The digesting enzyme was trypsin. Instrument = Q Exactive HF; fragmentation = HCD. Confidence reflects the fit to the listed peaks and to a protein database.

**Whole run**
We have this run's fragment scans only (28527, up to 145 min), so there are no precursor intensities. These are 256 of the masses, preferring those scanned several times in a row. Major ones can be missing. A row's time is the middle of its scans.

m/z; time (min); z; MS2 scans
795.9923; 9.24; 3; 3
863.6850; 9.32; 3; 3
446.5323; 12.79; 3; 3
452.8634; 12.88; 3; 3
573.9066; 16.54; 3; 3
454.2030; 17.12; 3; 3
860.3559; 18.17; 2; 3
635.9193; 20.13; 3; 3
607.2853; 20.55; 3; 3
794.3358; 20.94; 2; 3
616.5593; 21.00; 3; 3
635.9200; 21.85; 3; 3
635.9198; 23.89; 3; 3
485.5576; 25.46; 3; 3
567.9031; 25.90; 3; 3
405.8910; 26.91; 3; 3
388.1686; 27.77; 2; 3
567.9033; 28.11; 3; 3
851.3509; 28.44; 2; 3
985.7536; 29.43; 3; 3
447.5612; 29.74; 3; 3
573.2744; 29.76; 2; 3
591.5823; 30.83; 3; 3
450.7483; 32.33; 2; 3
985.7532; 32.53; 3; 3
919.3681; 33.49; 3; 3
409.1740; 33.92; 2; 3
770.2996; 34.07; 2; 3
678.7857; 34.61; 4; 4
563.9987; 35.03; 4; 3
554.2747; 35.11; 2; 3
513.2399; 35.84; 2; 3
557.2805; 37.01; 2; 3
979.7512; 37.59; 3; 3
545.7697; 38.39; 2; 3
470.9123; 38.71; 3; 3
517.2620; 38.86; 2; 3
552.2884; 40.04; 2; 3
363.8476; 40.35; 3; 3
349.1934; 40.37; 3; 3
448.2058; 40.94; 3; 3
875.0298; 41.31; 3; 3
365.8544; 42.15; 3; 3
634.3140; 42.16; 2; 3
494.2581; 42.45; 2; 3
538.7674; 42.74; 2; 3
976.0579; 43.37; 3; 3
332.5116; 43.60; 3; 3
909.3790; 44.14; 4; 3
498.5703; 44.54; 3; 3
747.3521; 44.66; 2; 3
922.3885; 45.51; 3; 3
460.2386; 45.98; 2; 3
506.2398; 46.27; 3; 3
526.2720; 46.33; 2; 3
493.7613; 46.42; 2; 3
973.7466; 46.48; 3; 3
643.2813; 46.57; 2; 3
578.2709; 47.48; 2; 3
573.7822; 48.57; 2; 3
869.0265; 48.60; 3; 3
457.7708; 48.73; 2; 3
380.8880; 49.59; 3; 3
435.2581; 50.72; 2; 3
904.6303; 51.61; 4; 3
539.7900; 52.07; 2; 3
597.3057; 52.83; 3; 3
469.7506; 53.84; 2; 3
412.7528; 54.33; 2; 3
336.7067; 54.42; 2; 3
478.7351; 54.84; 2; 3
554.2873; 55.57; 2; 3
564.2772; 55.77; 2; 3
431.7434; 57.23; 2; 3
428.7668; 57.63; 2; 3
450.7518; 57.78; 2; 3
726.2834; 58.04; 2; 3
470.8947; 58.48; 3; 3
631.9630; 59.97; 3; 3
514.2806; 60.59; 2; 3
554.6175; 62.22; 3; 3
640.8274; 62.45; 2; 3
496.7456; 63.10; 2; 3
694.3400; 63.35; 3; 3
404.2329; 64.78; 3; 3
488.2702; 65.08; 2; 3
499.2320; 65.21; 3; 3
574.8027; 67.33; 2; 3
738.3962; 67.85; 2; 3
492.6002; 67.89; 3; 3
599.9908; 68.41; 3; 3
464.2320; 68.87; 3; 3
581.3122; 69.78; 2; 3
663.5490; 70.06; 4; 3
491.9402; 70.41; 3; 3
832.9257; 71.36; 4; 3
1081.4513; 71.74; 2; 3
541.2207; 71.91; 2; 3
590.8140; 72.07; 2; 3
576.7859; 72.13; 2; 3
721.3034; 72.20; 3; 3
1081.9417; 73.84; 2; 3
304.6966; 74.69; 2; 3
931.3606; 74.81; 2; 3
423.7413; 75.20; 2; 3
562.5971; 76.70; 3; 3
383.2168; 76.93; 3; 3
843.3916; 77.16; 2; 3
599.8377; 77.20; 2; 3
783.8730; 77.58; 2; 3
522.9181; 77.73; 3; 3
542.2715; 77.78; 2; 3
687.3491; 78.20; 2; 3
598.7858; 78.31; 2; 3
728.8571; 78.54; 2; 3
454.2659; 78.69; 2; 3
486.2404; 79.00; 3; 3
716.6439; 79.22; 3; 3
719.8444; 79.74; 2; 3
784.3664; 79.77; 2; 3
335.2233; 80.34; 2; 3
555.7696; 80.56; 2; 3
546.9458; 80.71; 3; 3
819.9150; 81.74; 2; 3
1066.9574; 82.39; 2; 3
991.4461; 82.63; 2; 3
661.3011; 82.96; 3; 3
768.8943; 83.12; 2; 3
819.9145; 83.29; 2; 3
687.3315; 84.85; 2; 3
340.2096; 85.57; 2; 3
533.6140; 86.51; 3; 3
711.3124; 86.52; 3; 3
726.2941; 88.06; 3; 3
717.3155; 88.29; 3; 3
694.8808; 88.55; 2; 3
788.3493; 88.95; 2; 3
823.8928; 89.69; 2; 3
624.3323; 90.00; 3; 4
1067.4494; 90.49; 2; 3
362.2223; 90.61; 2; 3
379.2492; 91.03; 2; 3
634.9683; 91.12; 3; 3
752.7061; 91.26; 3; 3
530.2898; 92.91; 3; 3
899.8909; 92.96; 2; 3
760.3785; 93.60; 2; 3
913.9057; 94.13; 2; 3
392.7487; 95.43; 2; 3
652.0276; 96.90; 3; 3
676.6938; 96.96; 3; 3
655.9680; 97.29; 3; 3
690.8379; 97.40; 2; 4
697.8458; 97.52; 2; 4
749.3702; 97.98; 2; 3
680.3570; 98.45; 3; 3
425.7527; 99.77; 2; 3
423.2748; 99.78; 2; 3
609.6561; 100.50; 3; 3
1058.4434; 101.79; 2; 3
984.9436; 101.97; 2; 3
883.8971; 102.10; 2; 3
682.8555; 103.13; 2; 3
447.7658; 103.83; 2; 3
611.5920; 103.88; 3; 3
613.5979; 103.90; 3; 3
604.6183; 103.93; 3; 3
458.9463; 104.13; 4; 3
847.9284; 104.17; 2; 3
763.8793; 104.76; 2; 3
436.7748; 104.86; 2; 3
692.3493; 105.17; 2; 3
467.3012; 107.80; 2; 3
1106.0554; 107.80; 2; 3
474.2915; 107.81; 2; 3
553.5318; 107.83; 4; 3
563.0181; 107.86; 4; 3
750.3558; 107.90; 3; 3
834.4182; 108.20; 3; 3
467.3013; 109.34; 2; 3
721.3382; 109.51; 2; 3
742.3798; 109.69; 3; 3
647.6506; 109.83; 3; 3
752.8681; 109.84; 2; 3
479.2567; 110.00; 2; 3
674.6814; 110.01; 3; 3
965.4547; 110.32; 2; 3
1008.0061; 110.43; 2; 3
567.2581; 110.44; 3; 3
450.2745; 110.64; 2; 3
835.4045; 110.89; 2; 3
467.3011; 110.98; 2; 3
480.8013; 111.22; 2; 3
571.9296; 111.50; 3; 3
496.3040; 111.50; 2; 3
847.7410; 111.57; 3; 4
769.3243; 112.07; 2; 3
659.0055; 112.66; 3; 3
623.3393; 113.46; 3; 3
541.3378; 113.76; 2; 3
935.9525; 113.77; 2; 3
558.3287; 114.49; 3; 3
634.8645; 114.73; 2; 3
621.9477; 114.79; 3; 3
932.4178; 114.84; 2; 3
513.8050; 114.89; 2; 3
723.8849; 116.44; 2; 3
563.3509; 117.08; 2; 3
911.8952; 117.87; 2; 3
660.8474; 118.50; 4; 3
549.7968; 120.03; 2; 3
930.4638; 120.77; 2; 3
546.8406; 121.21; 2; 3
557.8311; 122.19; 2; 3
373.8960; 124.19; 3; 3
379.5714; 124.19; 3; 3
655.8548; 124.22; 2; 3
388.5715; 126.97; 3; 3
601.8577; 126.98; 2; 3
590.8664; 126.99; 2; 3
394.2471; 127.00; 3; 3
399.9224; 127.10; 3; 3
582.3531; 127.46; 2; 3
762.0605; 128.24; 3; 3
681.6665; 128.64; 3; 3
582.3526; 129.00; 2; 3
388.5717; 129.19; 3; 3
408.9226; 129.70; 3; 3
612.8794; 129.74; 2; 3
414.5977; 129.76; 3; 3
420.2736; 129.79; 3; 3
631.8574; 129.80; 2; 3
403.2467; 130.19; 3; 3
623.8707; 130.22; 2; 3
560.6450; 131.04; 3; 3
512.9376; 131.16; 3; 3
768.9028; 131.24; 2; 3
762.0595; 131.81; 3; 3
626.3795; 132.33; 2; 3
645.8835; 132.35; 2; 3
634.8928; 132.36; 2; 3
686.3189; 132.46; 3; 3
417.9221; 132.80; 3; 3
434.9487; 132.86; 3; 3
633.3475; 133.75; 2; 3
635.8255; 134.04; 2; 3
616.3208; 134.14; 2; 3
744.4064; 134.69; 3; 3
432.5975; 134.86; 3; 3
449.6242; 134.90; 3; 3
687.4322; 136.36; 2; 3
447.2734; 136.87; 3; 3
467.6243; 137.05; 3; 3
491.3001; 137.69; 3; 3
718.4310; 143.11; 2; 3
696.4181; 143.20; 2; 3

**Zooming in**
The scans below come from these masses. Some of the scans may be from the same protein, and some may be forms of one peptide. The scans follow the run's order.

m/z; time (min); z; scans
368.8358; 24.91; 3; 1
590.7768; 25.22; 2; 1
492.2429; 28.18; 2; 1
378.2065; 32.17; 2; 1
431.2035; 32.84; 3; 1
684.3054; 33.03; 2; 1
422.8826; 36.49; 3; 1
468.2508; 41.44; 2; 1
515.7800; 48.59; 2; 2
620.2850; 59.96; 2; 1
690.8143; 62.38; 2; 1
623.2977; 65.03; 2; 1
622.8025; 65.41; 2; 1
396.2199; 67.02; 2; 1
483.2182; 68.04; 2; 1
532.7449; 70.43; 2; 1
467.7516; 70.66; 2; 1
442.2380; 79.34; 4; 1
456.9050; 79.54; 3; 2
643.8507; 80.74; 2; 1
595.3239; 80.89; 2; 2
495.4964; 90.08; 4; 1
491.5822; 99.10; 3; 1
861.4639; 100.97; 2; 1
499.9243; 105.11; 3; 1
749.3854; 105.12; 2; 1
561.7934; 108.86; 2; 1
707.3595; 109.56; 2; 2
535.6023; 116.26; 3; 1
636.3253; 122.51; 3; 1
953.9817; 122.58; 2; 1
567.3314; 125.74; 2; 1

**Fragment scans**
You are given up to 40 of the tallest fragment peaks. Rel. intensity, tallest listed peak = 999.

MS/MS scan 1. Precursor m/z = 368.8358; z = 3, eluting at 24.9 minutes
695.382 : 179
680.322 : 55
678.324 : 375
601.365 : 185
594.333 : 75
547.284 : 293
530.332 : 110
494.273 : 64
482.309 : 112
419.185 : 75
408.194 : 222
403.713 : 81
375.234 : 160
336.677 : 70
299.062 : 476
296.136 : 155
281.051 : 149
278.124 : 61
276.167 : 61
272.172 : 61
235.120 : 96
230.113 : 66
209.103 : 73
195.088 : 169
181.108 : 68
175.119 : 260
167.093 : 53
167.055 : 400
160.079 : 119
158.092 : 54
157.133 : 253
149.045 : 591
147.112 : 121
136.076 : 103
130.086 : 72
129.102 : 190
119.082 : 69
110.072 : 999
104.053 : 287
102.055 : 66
Labelled peaks: {"y1 +R": 175.119, "y2 +T": 276.167, "y3 +V": 375.234, "y5 +GD": 547.284, "y6 +M": 678.324, "y7++ +H": 408.194, "y1-NH3": 158.092, "int TGH-H2O": 278.124, "int TGH": 296.136, "imm M": 104.053, "imm H": 110.072}
Possible identities:
#1 MTGHMGDVTR: 99%

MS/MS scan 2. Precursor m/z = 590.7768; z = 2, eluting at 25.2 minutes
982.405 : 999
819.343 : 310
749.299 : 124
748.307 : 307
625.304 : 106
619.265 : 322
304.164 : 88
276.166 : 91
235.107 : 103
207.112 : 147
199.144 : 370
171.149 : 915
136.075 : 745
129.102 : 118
Labelled peaks: {"y2 +ER": 304.164, "y5 +GEE": 619.265, "y6 +E": 748.307, "y7 +A": 819.343, "y8 +Y": 982.405, "b2 +VV": 199.144, "a2": 171.149, "int YA-CO": 207.112, "int YA": 235.107, "imm Y": 136.075}
Possible identities:
#1 VVYAEGEEER: 99%

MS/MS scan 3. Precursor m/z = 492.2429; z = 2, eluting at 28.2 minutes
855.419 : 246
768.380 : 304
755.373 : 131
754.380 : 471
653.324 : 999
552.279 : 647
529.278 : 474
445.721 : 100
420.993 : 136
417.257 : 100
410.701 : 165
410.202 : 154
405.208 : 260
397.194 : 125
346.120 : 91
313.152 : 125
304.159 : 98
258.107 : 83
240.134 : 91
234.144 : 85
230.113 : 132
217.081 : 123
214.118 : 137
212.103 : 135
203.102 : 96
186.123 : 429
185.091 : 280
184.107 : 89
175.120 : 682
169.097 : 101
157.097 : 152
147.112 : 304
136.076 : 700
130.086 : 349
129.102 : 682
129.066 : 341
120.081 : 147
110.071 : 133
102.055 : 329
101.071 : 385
Labelled peaks: {"y1 +R": 175.120, "y2 +E": 304.159, "y3 +T": 405.208, "y4 +F": 552.279, "y5 +T": 653.324, "y7 +TT": 855.419, "b2 +GA": 129.066, "b3 +T": 230.113, "b3-H2O": 212.103, "b4-H2O": 313.152, "a2": 101.071, "int TT-H2O": 185.091, "int TT": 203.102, "imm E": 102.055, "imm F": 120.081}
Possible identities:
#1 GATTTFTER: 99%

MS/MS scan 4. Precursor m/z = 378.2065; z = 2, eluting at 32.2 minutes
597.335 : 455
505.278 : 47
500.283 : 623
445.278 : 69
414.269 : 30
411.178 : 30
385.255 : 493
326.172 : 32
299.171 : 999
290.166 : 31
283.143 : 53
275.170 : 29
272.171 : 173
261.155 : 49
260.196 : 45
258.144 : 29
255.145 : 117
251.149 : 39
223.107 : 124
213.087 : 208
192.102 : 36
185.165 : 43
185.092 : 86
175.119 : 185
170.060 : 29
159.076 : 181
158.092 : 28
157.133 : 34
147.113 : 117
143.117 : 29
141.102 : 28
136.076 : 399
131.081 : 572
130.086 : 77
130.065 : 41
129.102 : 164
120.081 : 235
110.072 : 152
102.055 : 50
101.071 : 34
Labelled peaks: {"y1 +R": 175.119, "y2 +P": 272.171, "y3 +L": 385.255, "y4 +D": 500.283, "y5 +P": 597.335, "y5++": 299.171, "b2 +SA": 159.076, "y1-NH3": 158.092, "y2-NH3": 255.145, "y5-H2O++": 290.166, "a2": 131.081, "int PD-CO": 185.092, "int PD": 213.087, "int PDL": 326.172}
Possible identities:
#1 SAPDLPR: 90%

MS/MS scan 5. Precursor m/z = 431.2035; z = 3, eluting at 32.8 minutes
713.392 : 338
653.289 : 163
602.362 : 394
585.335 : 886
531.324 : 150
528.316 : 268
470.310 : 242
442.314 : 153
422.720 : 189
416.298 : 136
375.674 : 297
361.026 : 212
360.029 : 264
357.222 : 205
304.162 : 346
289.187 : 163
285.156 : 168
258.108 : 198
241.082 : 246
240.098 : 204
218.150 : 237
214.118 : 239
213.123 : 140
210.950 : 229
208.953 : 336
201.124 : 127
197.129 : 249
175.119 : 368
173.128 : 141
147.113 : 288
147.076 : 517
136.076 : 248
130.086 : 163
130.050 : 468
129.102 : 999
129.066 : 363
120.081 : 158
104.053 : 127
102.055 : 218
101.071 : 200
Labelled peaks: {"y1 +R": 175.119, "y3 +IK": 416.298, "y4 +D": 531.324, "y5 +A": 602.362, "b2 +EQ": 258.108, "y5-NH3": 585.335, "y7-H2O++": 422.720, "b2-H2O": 240.098, "b2-NH3": 241.082, "a1": 102.055, "imm Q": 101.071, "imm M": 104.053}
Possible identities:
#1 EQGDEMADIKR: 99%

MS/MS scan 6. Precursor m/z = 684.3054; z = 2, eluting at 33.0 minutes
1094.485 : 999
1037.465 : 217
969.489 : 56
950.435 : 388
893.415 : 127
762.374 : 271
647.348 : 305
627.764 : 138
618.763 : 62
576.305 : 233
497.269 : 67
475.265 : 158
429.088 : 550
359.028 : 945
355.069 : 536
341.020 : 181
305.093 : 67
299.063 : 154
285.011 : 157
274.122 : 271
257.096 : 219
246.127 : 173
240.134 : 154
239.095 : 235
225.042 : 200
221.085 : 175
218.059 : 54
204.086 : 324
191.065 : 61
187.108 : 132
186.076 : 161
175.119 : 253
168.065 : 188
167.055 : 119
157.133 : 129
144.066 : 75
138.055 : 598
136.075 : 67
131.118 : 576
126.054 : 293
Labelled peaks: {"y1 +R": 175.119, "y5": 475.265, "y6 +T": 576.305, "y7 +A": 647.348, "y8 +D": 762.374, "y9 +M": 893.415, "y10 +G": 950.435, "y11 +S": 1037.465, "y12 +G": 1094.485, "y13++ +C[Carbamidomethyl]": 627.764, "b2 +LC[Carbamidomethyl]": 274.122, "y13-H2O++": 618.763, "a2": 246.127, "int C[Carbamidomethyl]GS": 305.093}
Possible identities:
#1 LC[Carbamidomethyl]GSGMDATGTAAR: 99%

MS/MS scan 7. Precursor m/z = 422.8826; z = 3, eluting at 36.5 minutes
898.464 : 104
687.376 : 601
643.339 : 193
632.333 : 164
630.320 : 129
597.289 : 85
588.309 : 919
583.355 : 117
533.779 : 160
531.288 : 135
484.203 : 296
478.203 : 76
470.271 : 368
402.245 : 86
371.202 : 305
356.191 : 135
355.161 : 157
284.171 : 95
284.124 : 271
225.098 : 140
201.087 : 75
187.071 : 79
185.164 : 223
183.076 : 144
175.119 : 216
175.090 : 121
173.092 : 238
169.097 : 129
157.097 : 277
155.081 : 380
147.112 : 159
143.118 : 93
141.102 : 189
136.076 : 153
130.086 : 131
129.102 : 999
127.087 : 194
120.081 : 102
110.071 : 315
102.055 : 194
Labelled peaks: {"y1 +K": 147.112, "y2 +H": 284.171, "y3 +S": 371.202, "y4 +V": 470.271, "y5 +I": 583.355, "y8 +DAE": 898.464, "y10++ +PA": 533.779, "y10+++": 356.191, "b2 +EA": 201.087, "b5 +PAD": 484.203, "y1-H2O": 129.102, "y1-NH3": 130.086, "b2-H2O": 183.076, "a1": 102.055, "a2": 173.092, "int PAD": 284.124, "int APAD": 355.161, "int PADAEI": 597.289, "imm H": 110.071}
Possible identities:
#1 EAPADAEIVSHK: 99%

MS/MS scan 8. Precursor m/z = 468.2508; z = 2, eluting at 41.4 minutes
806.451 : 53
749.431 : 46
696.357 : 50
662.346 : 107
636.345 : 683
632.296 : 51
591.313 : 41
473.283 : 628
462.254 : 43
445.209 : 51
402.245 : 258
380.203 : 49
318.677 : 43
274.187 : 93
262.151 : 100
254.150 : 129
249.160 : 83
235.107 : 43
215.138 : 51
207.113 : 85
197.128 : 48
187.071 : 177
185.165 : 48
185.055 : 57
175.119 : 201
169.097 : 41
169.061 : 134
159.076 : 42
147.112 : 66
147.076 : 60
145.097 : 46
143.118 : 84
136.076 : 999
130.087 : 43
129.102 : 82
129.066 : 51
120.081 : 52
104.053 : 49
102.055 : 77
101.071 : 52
Labelled peaks: {"y1 +R": 175.119, "y2 +V": 274.187, "y3 +Q": 402.245, "y4 +A": 473.283, "y5 +Y": 636.345, "y5++": 318.677, "y6 +I": 749.431, "y7 +G": 806.451, "b2 +EG": 187.071, "b2-H2O": 169.061, "b4-H2O": 445.209, "a1": 102.055, "a2": 159.076, "int YA-CO": 207.113, "int YA": 235.107, "imm Q": 101.071, "imm Y": 136.076}
Possible identities:
#1 EGIYAQVR: 99%

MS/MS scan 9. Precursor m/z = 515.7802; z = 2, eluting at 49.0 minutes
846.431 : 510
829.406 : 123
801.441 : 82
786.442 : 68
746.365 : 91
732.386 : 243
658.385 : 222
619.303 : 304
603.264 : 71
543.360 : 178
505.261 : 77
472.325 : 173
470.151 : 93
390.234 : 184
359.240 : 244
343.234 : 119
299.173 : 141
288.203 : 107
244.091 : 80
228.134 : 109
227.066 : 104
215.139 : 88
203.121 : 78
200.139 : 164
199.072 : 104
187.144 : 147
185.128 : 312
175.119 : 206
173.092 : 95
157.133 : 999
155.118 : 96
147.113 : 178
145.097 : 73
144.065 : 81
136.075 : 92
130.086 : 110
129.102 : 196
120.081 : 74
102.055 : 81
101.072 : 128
Labelled peaks: {"y1 +K": 147.113, "y4 +SGV": 390.234, "y5 +D": 505.261, "y6 +N": 619.303, "y7 +L": 732.386, "y8 +N": 846.431, "b2 +AL": 185.128, "b3 +N": 299.173, "y1-H2O": 129.102, "y1-NH3": 130.086, "y8-NH3": 829.406, "a2": 157.133, "int LN-CO": 200.139, "int LN": 228.134}
Possible identities:
#1 ALNLNDSGVK: 99%

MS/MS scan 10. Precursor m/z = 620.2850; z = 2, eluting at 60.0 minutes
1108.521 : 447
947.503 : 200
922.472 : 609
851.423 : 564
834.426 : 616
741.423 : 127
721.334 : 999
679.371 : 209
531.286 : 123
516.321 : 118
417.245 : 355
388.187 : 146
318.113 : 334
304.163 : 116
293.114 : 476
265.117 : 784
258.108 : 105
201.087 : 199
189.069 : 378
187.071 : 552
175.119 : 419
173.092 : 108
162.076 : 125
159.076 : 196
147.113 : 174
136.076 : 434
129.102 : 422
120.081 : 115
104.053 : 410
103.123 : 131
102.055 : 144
Labelled peaks: {"y1 +R": 175.119, "y2 +E": 304.163, "y3 +I": 417.245, "y4 +V": 516.321, "y5 +Y": 679.371, "y7 +GD": 851.423, "y8 +A": 922.472, "y10 +GE": 1108.521, "b2 +MG": 189.069, "b3 +E": 318.113, "int GE-CO": 159.076, "int EA-CO": 173.092, "int GE": 187.071, "int EA": 201.087, "int GEA": 258.108, "imm E": 102.055, "imm M": 104.053, "imm Y": 136.076}
Possible identities:
#1 MGEAGDYVIER: 99%

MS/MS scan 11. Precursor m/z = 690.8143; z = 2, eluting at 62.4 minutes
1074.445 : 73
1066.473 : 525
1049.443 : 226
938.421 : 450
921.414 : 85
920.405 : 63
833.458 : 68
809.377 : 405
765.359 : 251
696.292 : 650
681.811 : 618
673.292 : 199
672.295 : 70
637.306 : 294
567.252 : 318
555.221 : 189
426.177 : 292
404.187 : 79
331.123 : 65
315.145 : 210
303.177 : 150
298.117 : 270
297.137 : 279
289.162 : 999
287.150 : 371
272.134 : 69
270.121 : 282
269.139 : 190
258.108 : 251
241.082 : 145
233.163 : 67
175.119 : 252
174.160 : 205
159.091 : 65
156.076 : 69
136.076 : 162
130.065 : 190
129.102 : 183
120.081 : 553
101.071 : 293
Labelled peaks: {"y1 +R": 175.119, "y2 +N": 289.162, "y3 +D": 404.187, "y4 +Y": 567.252, "y5 +E": 696.292, "y6 +I": 809.377, "y7 +E": 938.421, "y8 +Q": 1066.473, "b2 +QW": 315.145, "y2-NH3": 272.134, "y7-H2O": 920.405, "y8-NH3": 1049.443, "b2-H2O": 297.137, "b2-NH3": 298.117, "b3-NH3": 426.177, "b4-NH3": 555.221, "b8-H2O": 1074.445, "a1": 101.071, "a2": 287.150, "precursor-H2O++": 681.811, "int QE": 258.108, "imm Y": 136.076, "imm W": 159.091}
Possible identities:
#1 QWQEIEYDNR: 99%

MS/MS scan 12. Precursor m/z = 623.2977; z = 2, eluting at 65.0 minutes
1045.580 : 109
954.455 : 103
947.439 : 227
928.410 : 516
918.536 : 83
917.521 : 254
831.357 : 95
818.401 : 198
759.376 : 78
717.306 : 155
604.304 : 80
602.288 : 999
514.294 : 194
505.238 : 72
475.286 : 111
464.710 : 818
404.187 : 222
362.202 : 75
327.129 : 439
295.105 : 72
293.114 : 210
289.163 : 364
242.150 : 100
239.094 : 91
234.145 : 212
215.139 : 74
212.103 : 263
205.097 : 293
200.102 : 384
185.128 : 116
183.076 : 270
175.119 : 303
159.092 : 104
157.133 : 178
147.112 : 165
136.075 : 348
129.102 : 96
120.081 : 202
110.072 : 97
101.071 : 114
Labelled peaks: {"y1 +R": 175.119, "y3 +GG": 289.163, "y4 +N[Deamidated]": 404.187, "y5 +T": 505.238, "y6 +P": 602.288, "y7 +D": 717.306, "y8 +N": 831.357, "y9 +P": 928.410, "y9++": 464.710, "b2 +FG": 205.097, "int PN": 212.103, "int PND": 327.129, "imm F": 120.081}
Possible identities:
#1 FGLPNDPTN[Deamidated]GGR: 99%

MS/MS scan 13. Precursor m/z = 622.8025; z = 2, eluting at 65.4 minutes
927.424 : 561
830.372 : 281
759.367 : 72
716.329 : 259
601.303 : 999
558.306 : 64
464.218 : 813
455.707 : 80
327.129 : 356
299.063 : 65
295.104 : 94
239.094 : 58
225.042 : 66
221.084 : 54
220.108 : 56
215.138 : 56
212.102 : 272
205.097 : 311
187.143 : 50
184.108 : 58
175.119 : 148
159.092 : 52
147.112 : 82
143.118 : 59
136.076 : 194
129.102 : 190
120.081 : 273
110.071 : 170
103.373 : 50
Against scan 12, this peptide measures about 0.99 Da lighter. Shared peaks include scan 12's b2 and y1. Shifted by that mass, divided by the ion's charge: scan 12's y6 to 601.303, y7 to 716.329, y8 to 830.372, y9 to 927.424, y9++ to 464.218.
Labelled peaks: {"y1 +R": 175.119, "y6": 601.303, "y7 +D": 716.329, "y8 +N": 830.372, "y9 +P": 927.424, "y9++": 464.218, "b2 +FG": 205.097, "y9-NH3++": 455.707, "int PN-CO": 184.108, "int PN": 212.102, "int PND": 327.129, "imm F": 120.081}
Possible identities:
#1 FGLPNDPTNGGR: 99%

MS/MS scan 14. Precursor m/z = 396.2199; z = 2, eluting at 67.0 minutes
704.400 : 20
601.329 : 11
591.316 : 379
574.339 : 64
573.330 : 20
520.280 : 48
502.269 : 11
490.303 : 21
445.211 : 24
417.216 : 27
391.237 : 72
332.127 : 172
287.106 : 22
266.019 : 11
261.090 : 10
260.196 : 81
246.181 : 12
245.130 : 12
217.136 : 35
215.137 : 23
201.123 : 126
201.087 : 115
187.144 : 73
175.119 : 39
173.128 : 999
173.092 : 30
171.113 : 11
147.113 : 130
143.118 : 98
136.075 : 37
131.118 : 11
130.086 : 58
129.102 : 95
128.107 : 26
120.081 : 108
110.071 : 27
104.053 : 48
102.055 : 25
Labelled peaks: {"y1 +K": 147.113, "y2 +I": 260.196, "y3 +M": 391.237, "y4 +E": 520.280, "y5 +A": 591.316, "y6 +L": 704.400, "b2 +SL": 201.123, "y1-H2O": 129.102, "y1-NH3": 130.086, "y4-H2O": 502.269, "a2": 173.128, "int AE-CO": 173.092, "int AE": 201.087, "int MI-CO": 217.136, "int MI": 245.130, "int EM": 261.090, "int AEM": 332.127, "int LAEM": 445.211, "imm E": 102.055, "imm M": 104.053}
Possible identities:
#1 SLAEMIK: 98%

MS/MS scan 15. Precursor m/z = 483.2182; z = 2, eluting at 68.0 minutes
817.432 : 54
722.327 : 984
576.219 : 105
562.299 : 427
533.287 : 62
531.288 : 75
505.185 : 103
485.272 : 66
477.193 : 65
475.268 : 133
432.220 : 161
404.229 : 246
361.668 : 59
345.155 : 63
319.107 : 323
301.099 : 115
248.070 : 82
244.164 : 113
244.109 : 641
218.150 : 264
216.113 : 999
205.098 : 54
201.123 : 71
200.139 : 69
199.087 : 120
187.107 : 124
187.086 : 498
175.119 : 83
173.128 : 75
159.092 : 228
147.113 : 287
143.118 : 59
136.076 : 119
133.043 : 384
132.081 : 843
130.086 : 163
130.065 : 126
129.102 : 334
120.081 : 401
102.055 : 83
Labelled peaks: {"y1 +K": 147.113, "y2 +A": 218.150, "y3 +W": 404.229, "y4 +A": 475.268, "y5 +S": 562.299, "y6 +C[Carbamidomethyl]": 722.327, "y6++": 361.668, "b2 +GW": 244.109, "y1-H2O": 129.102, "y1-NH3": 130.086, "y2-H2O": 200.139, "y2-NH3": 201.123, "a2": 216.113, "int C[Carbamidomethyl]S": 248.070, "int C[Carbamidomethyl]SA-H2O": 301.099, "int C[Carbamidomethyl]SA": 319.107, "int SAW": 345.155, "int WC[Carbamidomethyl]SA": 505.185, "imm C(cam)": 133.043, "imm W": 159.092}
Possible identities:
#1 GWC[Carbamidomethyl]SAWAK: 99%

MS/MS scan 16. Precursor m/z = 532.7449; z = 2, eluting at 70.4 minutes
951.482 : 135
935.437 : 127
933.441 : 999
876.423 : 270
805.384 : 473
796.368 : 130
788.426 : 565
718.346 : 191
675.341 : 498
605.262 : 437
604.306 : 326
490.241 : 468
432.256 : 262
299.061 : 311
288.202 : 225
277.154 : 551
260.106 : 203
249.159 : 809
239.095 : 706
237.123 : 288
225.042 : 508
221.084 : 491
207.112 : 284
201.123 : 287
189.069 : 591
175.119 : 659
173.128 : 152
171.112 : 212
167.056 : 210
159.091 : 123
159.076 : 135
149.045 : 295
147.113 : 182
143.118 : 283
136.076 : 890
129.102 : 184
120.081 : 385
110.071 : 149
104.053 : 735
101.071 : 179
Labelled peaks: {"y1 +R": 175.119, "y3 +WE": 490.241, "y4 +D": 605.262, "y5 +I": 718.346, "y6 +S": 805.384, "y7 +A": 876.423, "y8 +G": 933.441, "b2 +MG": 189.069, "b3 +A": 260.106, "imm M": 104.053, "imm W": 159.091}
Possible identities:
#1 MGASIDWER: 99%

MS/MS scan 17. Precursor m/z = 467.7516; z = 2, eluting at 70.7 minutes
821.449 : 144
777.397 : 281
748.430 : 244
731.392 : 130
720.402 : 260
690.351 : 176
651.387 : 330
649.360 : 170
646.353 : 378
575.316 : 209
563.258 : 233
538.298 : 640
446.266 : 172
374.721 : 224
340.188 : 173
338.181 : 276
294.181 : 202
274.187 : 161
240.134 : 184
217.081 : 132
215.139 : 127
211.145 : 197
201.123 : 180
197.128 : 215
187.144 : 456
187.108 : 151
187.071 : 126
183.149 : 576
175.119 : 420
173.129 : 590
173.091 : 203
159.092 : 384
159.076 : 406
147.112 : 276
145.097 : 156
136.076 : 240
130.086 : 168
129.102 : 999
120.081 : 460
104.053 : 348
Labelled peaks: {"y1 +R": 175.119, "y2 +Y": 338.181, "y4 +SL": 538.298, "y5 +L": 651.387, "y6 +P": 748.430, "y6++": 374.721, "b2 +DA": 187.071, "a2": 159.076, "imm Y": 136.076}
Possible identities:
#1 DAPLSLYR: 98%

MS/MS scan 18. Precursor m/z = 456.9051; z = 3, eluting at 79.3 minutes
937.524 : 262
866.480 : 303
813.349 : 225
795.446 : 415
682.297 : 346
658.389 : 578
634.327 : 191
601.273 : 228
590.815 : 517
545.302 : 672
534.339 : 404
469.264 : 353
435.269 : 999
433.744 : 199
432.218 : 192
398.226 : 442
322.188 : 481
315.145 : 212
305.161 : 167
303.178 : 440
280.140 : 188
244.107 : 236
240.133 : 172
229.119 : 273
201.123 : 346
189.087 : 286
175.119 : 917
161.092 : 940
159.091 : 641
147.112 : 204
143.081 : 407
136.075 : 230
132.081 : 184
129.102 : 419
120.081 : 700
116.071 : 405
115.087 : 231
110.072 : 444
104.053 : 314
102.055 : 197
Labelled peaks: no ion series assigned
Possible identities: unidentified

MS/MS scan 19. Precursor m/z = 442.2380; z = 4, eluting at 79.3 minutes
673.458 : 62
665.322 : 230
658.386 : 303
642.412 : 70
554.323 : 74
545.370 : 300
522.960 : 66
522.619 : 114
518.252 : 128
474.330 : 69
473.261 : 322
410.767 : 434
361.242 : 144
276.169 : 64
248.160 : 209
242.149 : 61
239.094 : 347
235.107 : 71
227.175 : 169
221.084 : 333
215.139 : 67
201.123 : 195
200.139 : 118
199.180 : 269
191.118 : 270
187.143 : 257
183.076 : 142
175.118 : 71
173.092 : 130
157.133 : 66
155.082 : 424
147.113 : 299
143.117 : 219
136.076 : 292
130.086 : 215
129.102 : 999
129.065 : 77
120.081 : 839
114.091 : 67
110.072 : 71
Labelled peaks: {"y1 +K": 147.113, "y2 +T": 248.160, "y3 +L": 361.242, "y4 +I": 474.330, "y5 +A": 545.370, "y6 +K": 673.458, "y7++ +F": 410.767, "y10++ +ATD": 554.323, "y14+++": 522.619, "y1-H2O": 129.102, "y1-NH3": 130.086, "b2-H2O": 183.076, "a2": 173.092, "imm F": 120.081}
Possible identities:
#1 EATNDKATDFKAILTK: 99%

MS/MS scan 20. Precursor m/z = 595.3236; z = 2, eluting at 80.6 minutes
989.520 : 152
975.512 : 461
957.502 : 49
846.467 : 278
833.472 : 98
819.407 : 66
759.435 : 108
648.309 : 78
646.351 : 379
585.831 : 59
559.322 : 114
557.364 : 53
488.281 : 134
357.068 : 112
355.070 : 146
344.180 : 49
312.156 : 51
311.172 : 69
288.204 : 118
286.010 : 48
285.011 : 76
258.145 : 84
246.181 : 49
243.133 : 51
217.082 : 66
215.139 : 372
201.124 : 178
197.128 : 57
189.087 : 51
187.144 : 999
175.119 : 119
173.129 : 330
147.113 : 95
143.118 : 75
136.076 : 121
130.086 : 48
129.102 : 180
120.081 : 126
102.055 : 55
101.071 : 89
Labelled peaks: no ion series assigned
Possible identities: unknown

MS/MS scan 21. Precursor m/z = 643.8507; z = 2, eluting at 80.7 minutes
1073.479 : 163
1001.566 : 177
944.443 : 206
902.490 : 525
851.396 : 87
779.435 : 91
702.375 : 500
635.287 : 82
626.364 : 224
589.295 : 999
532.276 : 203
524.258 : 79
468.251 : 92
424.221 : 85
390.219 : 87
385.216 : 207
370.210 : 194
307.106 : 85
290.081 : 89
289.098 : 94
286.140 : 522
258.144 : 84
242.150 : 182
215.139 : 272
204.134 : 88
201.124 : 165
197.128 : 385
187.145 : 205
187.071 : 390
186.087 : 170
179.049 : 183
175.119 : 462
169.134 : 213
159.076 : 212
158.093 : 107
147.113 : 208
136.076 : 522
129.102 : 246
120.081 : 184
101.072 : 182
Labelled peaks: {"y1 +K": 147.113, "y2 +G": 204.134, "y6": 532.276, "y7 +G": 589.295, "y8 +L": 702.375, "y10 +SL": 902.490, "y11 +V": 1001.566, "b2 +GE": 187.071, "b3 +V": 286.140, "y1-H2O": 129.102, "a2": 159.076, "a3": 258.144, "int SL": 201.124}
Possible identities:
#1 GEVVSLLGPSGSGK: 99%

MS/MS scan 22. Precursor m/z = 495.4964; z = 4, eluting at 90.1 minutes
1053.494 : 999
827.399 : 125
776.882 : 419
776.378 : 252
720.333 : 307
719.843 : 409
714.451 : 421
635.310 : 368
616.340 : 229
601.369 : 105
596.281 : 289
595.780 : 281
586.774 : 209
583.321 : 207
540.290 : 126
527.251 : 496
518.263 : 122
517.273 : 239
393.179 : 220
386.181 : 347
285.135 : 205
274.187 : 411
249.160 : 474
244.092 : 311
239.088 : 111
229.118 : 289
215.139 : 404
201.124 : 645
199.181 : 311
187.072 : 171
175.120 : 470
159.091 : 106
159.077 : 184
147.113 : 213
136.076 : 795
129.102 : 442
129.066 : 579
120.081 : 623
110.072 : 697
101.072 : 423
Labelled peaks: {"y1 +R": 175.120, "y4 +HID": 540.290, "y7 +ASE": 827.399, "y9 +PE": 1053.494, "y9++": 527.251, "y10++ +H": 595.780, "y12++ +TF": 719.843, "y13++ +I": 776.378, "b2 +AG": 129.066, "b14++": 720.333, "y10-H2O++": 586.774, "a2": 101.072, "int AS": 159.077, "int AD": 187.072, "int DL-CO": 201.124, "int IT": 215.139, "int DL": 229.118, "int GAD": 244.092, "int FH": 285.135, "int TFH": 386.181, "imm H": 110.072, "imm F": 120.081, "y10++ M+1": 596.281, "y13++ M+1": 776.882}
Possible identities:
#1 AGADLITFHPEASEHIDR: 90%

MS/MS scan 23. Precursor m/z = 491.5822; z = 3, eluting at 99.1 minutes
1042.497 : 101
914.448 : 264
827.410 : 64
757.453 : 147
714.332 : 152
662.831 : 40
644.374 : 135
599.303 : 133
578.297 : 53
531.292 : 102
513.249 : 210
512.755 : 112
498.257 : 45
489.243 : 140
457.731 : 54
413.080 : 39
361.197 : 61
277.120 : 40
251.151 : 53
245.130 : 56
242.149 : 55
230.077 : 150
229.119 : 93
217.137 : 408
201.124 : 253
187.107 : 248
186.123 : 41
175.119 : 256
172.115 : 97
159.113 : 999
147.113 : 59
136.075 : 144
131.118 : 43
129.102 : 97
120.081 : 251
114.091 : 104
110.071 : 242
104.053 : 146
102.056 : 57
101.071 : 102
Labelled peaks: {"y1 +R": 175.119, "y2 +W": 361.197, "y3 +H": 498.257, "y4 +T": 599.303, "y5 +D": 714.332, "y6 +L": 827.410, "y7 +S": 914.448, "y7++": 457.731, "y8 +Q": 1042.497, "y9++ +L": 578.297, "b2 +SV": 187.107, "y8-H2O++": 512.755, "y8-NH3++": 513.249, "a2": 159.113, "int SL": 201.124, "int ML-CO": 217.137, "int LD": 229.119, "int LQ": 242.149, "int ML": 245.130, "imm Q": 101.071, "imm M": 104.053, "imm H": 110.071}
Possible identities:
#1 SVMLQSLDTHWR: 99%

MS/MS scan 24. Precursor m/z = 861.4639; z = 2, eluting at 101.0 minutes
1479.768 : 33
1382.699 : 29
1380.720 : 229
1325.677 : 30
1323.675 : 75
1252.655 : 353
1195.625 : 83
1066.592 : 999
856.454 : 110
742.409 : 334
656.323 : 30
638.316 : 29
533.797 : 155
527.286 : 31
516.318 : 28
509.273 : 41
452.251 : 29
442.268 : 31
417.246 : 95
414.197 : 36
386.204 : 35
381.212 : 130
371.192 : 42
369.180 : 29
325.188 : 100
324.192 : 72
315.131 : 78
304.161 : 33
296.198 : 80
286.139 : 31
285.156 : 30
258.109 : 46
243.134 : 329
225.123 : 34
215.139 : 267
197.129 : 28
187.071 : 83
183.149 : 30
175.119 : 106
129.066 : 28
Labelled peaks: {"y1 +R": 175.119, "y2 +E": 304.161, "y3 +I": 417.246, "y4 +V": 516.318, "y6 +PE": 742.409, "y7 +N": 856.454, "y9 +PL": 1066.592, "y9++": 533.797, "y10 +E": 1195.625, "y11 +G": 1252.655, "y12 +A": 1323.675, "y13 +G": 1380.720, "y14 +V": 1479.768, "b2 +EL": 243.134, "b6": 527.286, "b7 +E": 656.323, "b2-H2O": 225.123, "b3-H2O": 324.192, "b4-H2O": 381.212, "b5-H2O": 452.251, "b6-H2O": 509.273, "b7-H2O": 638.316, "a2": 215.139, "int GA": 129.066, "int GE": 187.071, "int AGE": 258.109, "int VGAG": 285.156, "int GAGE": 315.131, "int PLN": 325.188}
Possible identities:
#1 ELVGAGEPLNPEVIER: 90%

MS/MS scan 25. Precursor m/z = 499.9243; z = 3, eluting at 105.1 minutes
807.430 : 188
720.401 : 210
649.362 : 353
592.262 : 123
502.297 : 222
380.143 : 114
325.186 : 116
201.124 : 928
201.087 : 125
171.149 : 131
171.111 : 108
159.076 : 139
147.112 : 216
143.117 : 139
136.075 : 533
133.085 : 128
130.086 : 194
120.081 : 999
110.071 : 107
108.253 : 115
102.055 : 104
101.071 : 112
Labelled peaks: {"y1 +K": 147.112, "y5": 502.297, "y6 +F": 649.362, "y6++": 325.186, "y7 +A": 720.401, "y8 +S": 807.430, "b2 +VA": 171.111, "b5 +EEY": 592.262, "y1-NH3": 130.086, "y2-NH3": 201.124, "a2": 143.117, "int SA": 159.076, "int AE": 201.087, "imm E": 102.055, "imm F": 120.081, "imm Y": 136.075}
Possible identities:
#1 VAEEYVSAFGNLAK: 99%

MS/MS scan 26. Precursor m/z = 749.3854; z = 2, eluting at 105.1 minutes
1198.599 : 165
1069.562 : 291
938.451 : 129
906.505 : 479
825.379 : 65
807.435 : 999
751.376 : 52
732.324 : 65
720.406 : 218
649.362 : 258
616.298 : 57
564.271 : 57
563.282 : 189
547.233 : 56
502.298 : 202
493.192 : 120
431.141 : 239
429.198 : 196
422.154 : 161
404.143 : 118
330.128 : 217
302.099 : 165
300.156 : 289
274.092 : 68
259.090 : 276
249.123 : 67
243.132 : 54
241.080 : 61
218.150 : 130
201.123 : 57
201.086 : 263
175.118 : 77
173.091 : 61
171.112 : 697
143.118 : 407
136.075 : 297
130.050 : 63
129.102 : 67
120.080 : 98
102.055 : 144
Same neutral mass as scan 25, in a different charge state and at about the same time. Shared peaks include that scan's b2, y5, y6, y7 and y8.
Labelled peaks: {"y2 +AK": 218.150, "y5 +GNL": 502.298, "y6 +F": 649.362, "y7 +A": 720.406, "y8 +S": 807.435, "y9 +V": 906.505, "y10 +Y": 1069.562, "y11 +E": 1198.599, "b2 +VA": 171.112, "b3 +E": 300.156, "b4 +E": 429.198, "y1-H2O": 129.102, "y2-NH3": 201.123, "a2": 143.118, "int AE-CO": 173.091, "int AE": 201.086, "int EE-H2O": 241.080, "int EE": 259.090, "int AEE": 330.128, "int EEY-H2O": 404.143, "int EEY": 422.154, "int AEEY": 493.192, "imm E": 102.055, "imm F": 120.080, "imm Y": 136.075}
Possible identities:
#1 VAEEYVSAFGNLAK: 99%

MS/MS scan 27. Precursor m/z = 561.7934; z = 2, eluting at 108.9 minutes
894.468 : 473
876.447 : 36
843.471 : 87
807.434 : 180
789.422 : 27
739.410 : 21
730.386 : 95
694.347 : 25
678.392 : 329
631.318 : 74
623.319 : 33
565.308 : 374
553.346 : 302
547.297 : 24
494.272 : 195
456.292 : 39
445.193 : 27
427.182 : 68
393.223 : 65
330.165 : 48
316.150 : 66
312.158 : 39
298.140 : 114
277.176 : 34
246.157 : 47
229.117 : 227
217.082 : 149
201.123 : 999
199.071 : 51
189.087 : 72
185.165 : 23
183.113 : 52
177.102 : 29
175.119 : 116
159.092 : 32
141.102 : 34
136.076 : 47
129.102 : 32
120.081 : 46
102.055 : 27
Labelled peaks: {"y1 +R": 175.119, "y2 +A": 246.157, "y3 +F": 393.223, "y4 +T": 494.272, "y5 +A": 565.308, "y6 +L": 678.392, "y7 +E": 807.434, "y8 +S": 894.468, "b2 +DL": 229.117, "b3 +S": 316.150, "b4 +E": 445.193, "y5-H2O": 547.297, "y7-H2O": 789.422, "b3-H2O": 298.140, "b4-H2O": 427.182, "a2": 201.123, "int SE-CO": 189.087, "int SE-H2O": 199.071, "int SE": 217.082, "int LSE": 330.165, "imm E": 102.055, "imm F": 120.081}
Possible identities:
#1 DLSELATFAR: 99%

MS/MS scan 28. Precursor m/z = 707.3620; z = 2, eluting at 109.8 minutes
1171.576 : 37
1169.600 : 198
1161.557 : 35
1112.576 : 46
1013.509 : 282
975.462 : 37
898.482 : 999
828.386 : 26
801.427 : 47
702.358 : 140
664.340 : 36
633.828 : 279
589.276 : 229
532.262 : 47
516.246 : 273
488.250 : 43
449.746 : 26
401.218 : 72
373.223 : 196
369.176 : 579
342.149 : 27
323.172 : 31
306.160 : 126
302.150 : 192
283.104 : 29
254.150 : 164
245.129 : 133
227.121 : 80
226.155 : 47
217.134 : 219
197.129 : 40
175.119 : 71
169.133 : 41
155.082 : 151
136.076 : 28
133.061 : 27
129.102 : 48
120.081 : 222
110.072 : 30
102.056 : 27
Labelled peaks: {"y1 +R": 175.119, "y2 +M": 306.160, "y5 +GPE": 589.276, "y6 +L": 702.358, "y7 +V": 801.427, "y8 +P": 898.482, "y8++": 449.746, "y9 +D": 1013.509, "y10 +V": 1112.576, "y11 +G": 1169.600, "y12++ +P": 633.828, "b2 +FP": 245.129, "b3 +G": 302.150, "b4 +V": 401.218, "b5 +D": 516.246, "a2": 217.134, "a4": 373.223, "a5": 488.250, "int PG": 155.082, "int PV-CO": 169.133, "int PV": 197.129, "int PGV": 254.150, "int PGVD": 369.176, "imm E": 102.056, "imm F": 120.081}
Possible identities:
#1 FPGVDPVLGPEMR: 99%

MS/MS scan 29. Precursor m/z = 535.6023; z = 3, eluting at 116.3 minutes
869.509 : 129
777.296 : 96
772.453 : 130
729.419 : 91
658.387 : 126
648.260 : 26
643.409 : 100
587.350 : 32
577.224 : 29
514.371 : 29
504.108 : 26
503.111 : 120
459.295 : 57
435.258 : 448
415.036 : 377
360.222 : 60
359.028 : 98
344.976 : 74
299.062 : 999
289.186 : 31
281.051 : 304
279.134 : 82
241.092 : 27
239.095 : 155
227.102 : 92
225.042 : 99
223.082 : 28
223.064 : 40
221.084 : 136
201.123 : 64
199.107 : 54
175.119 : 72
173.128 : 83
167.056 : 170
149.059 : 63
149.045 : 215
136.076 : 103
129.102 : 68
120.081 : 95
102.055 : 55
Labelled peaks: {"y3 +AAK": 289.186, "y4 +A": 360.222, "y5 +V": 459.295, "y6 +Q": 587.350, "y7 +A": 658.387, "y8 +A": 729.419, "b5": 577.224, "b6 +A": 648.260, "b7 +E": 777.296, "y1-H2O": 129.102, "y2-NH3": 201.123, "imm E": 102.055, "imm F": 120.081}
Possible identities:
#1 QDDFAAEVAAQVAAAK: 90%

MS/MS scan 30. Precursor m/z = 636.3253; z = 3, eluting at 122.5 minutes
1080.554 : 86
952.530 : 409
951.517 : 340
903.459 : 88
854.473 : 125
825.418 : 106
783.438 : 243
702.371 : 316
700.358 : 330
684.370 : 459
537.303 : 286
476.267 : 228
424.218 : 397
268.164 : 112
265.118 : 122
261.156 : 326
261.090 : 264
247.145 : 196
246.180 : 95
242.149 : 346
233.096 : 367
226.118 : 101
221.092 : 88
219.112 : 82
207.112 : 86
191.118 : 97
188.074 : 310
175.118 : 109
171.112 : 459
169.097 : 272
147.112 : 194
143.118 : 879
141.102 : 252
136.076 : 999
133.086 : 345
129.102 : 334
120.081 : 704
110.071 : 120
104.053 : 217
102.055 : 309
Labelled peaks: {"y1 +K": 147.112, "y2 +N": 261.156, "y3 +Y": 424.218, "y4 +L": 537.303, "y5 +F": 684.370, "y6 +V": 783.438, "y7 +A": 854.473, "y8++ +P": 476.267, "b2 +GL": 171.112, "b3 +A": 242.149, "y1-H2O": 129.102, "a2": 143.118, "int PA-CO": 141.102, "int PA": 169.097, "int YG": 221.092, "int VF": 247.145, "int TY": 265.118, "int PAV": 268.164, "imm E": 102.055, "imm F": 120.081, "imm Y": 136.076}
Possible identities:
#1 GLAYGTTYEPAVFLYNK: 99%

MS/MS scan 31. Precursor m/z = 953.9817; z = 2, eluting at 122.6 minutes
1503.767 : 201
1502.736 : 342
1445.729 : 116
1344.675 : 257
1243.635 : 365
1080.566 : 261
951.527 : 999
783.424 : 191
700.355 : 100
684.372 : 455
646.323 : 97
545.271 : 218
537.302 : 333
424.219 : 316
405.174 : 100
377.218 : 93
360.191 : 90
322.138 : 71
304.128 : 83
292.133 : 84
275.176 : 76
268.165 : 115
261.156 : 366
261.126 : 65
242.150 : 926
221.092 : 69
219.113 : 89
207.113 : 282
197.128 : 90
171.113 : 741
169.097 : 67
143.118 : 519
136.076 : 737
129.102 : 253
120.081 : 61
The same neutral mass as scan 30, in a different charge state and at about the same time. The peaks in common include scan 30's b2, b3, y2, y3, y4 and y5.
Labelled peaks: {"y2 +NK": 261.156, "y3 +Y": 424.219, "y4 +L": 537.302, "y5 +F": 684.372, "y8 +PAV": 951.527, "y9 +E": 1080.566, "y10 +Y": 1243.635, "y11 +T": 1344.675, "y12 +T": 1445.729, "y13 +G": 1502.736, "b2 +GL": 171.113, "b3 +A": 242.150, "y1-H2O": 129.102, "b6-H2O": 545.271, "b7-H2O": 646.323, "a2": 143.118, "int PA": 169.097, "int YG": 221.092, "int PAV": 268.165, "int YGT-H2O": 304.128, "int YGT": 322.138, "imm F": 120.081, "imm Y": 136.076}
Possible identities:
#1 GLAYGTTYEPAVFLYNK: 99%

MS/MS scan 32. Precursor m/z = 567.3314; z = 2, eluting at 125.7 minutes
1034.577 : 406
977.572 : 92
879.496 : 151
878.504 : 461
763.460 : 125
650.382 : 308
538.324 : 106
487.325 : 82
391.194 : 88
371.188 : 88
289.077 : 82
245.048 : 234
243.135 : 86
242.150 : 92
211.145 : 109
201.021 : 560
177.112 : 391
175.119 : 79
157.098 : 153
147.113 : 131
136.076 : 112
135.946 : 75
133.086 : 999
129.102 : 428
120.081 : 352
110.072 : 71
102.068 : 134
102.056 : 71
Labelled peaks: {"y1 +K": 147.113, "y4 +NLI": 487.325, "y5 +Y": 650.382, "y6 +I": 763.460, "y7 +D": 878.504, "y8 +V": 977.572, "y9 +G": 1034.577, "b2 +VG": 157.098, "b4 +VD": 371.188, "a2": 129.102, "imm Y": 136.076}
Possible identities:
#1 VGVDIYNLIK: 99%

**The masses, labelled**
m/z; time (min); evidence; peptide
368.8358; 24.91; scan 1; MTGHMGDVTR
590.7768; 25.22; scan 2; VVYAEGEEER
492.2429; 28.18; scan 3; GATTTFTER
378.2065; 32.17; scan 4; SAPDLPR
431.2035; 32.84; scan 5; EQGDEMADIKR
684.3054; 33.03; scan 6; LC[Carbamidomethyl]GSGMDATGTAAR
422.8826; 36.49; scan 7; EAPADAEIVSHK
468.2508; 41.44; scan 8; EGIYAQVR
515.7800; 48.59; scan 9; ALNLNDSGVK
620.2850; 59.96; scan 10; MGEAGDYVIER
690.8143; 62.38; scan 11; QWQEIEYDNR
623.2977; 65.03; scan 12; FGLPNDPTN[Deamidated]GGR
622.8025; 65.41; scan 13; FGLPNDPTNGGR
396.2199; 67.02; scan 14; SLAEMIK
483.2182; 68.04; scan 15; GWC[Carbamidomethyl]SAWAK
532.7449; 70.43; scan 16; MGASIDWER
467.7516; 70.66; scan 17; DAPLSLYR
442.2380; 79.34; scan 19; EATNDKATDFKAILTK
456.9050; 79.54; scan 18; no label
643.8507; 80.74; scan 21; GEVVSLLGPSGSGK
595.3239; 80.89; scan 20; no label
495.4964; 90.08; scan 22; AGADLITFHPEASEHIDR
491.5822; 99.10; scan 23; SVMLQSLDTHWR
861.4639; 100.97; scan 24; ELVGAGEPLNPEVIER
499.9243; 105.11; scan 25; VAEEYVSAFGNLAK
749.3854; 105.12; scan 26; VAEEYVSAFGNLAK
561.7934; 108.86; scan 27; DLSELATFAR
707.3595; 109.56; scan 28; FPGVDPVLGPEMR
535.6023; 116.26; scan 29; QDDFAAEVAAQVAAAK
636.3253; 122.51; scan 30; GLAYGTTYEPAVFLYNK
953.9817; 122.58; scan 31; GLAYGTTYEPAVFLYNK
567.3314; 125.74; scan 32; VGVDIYNLIK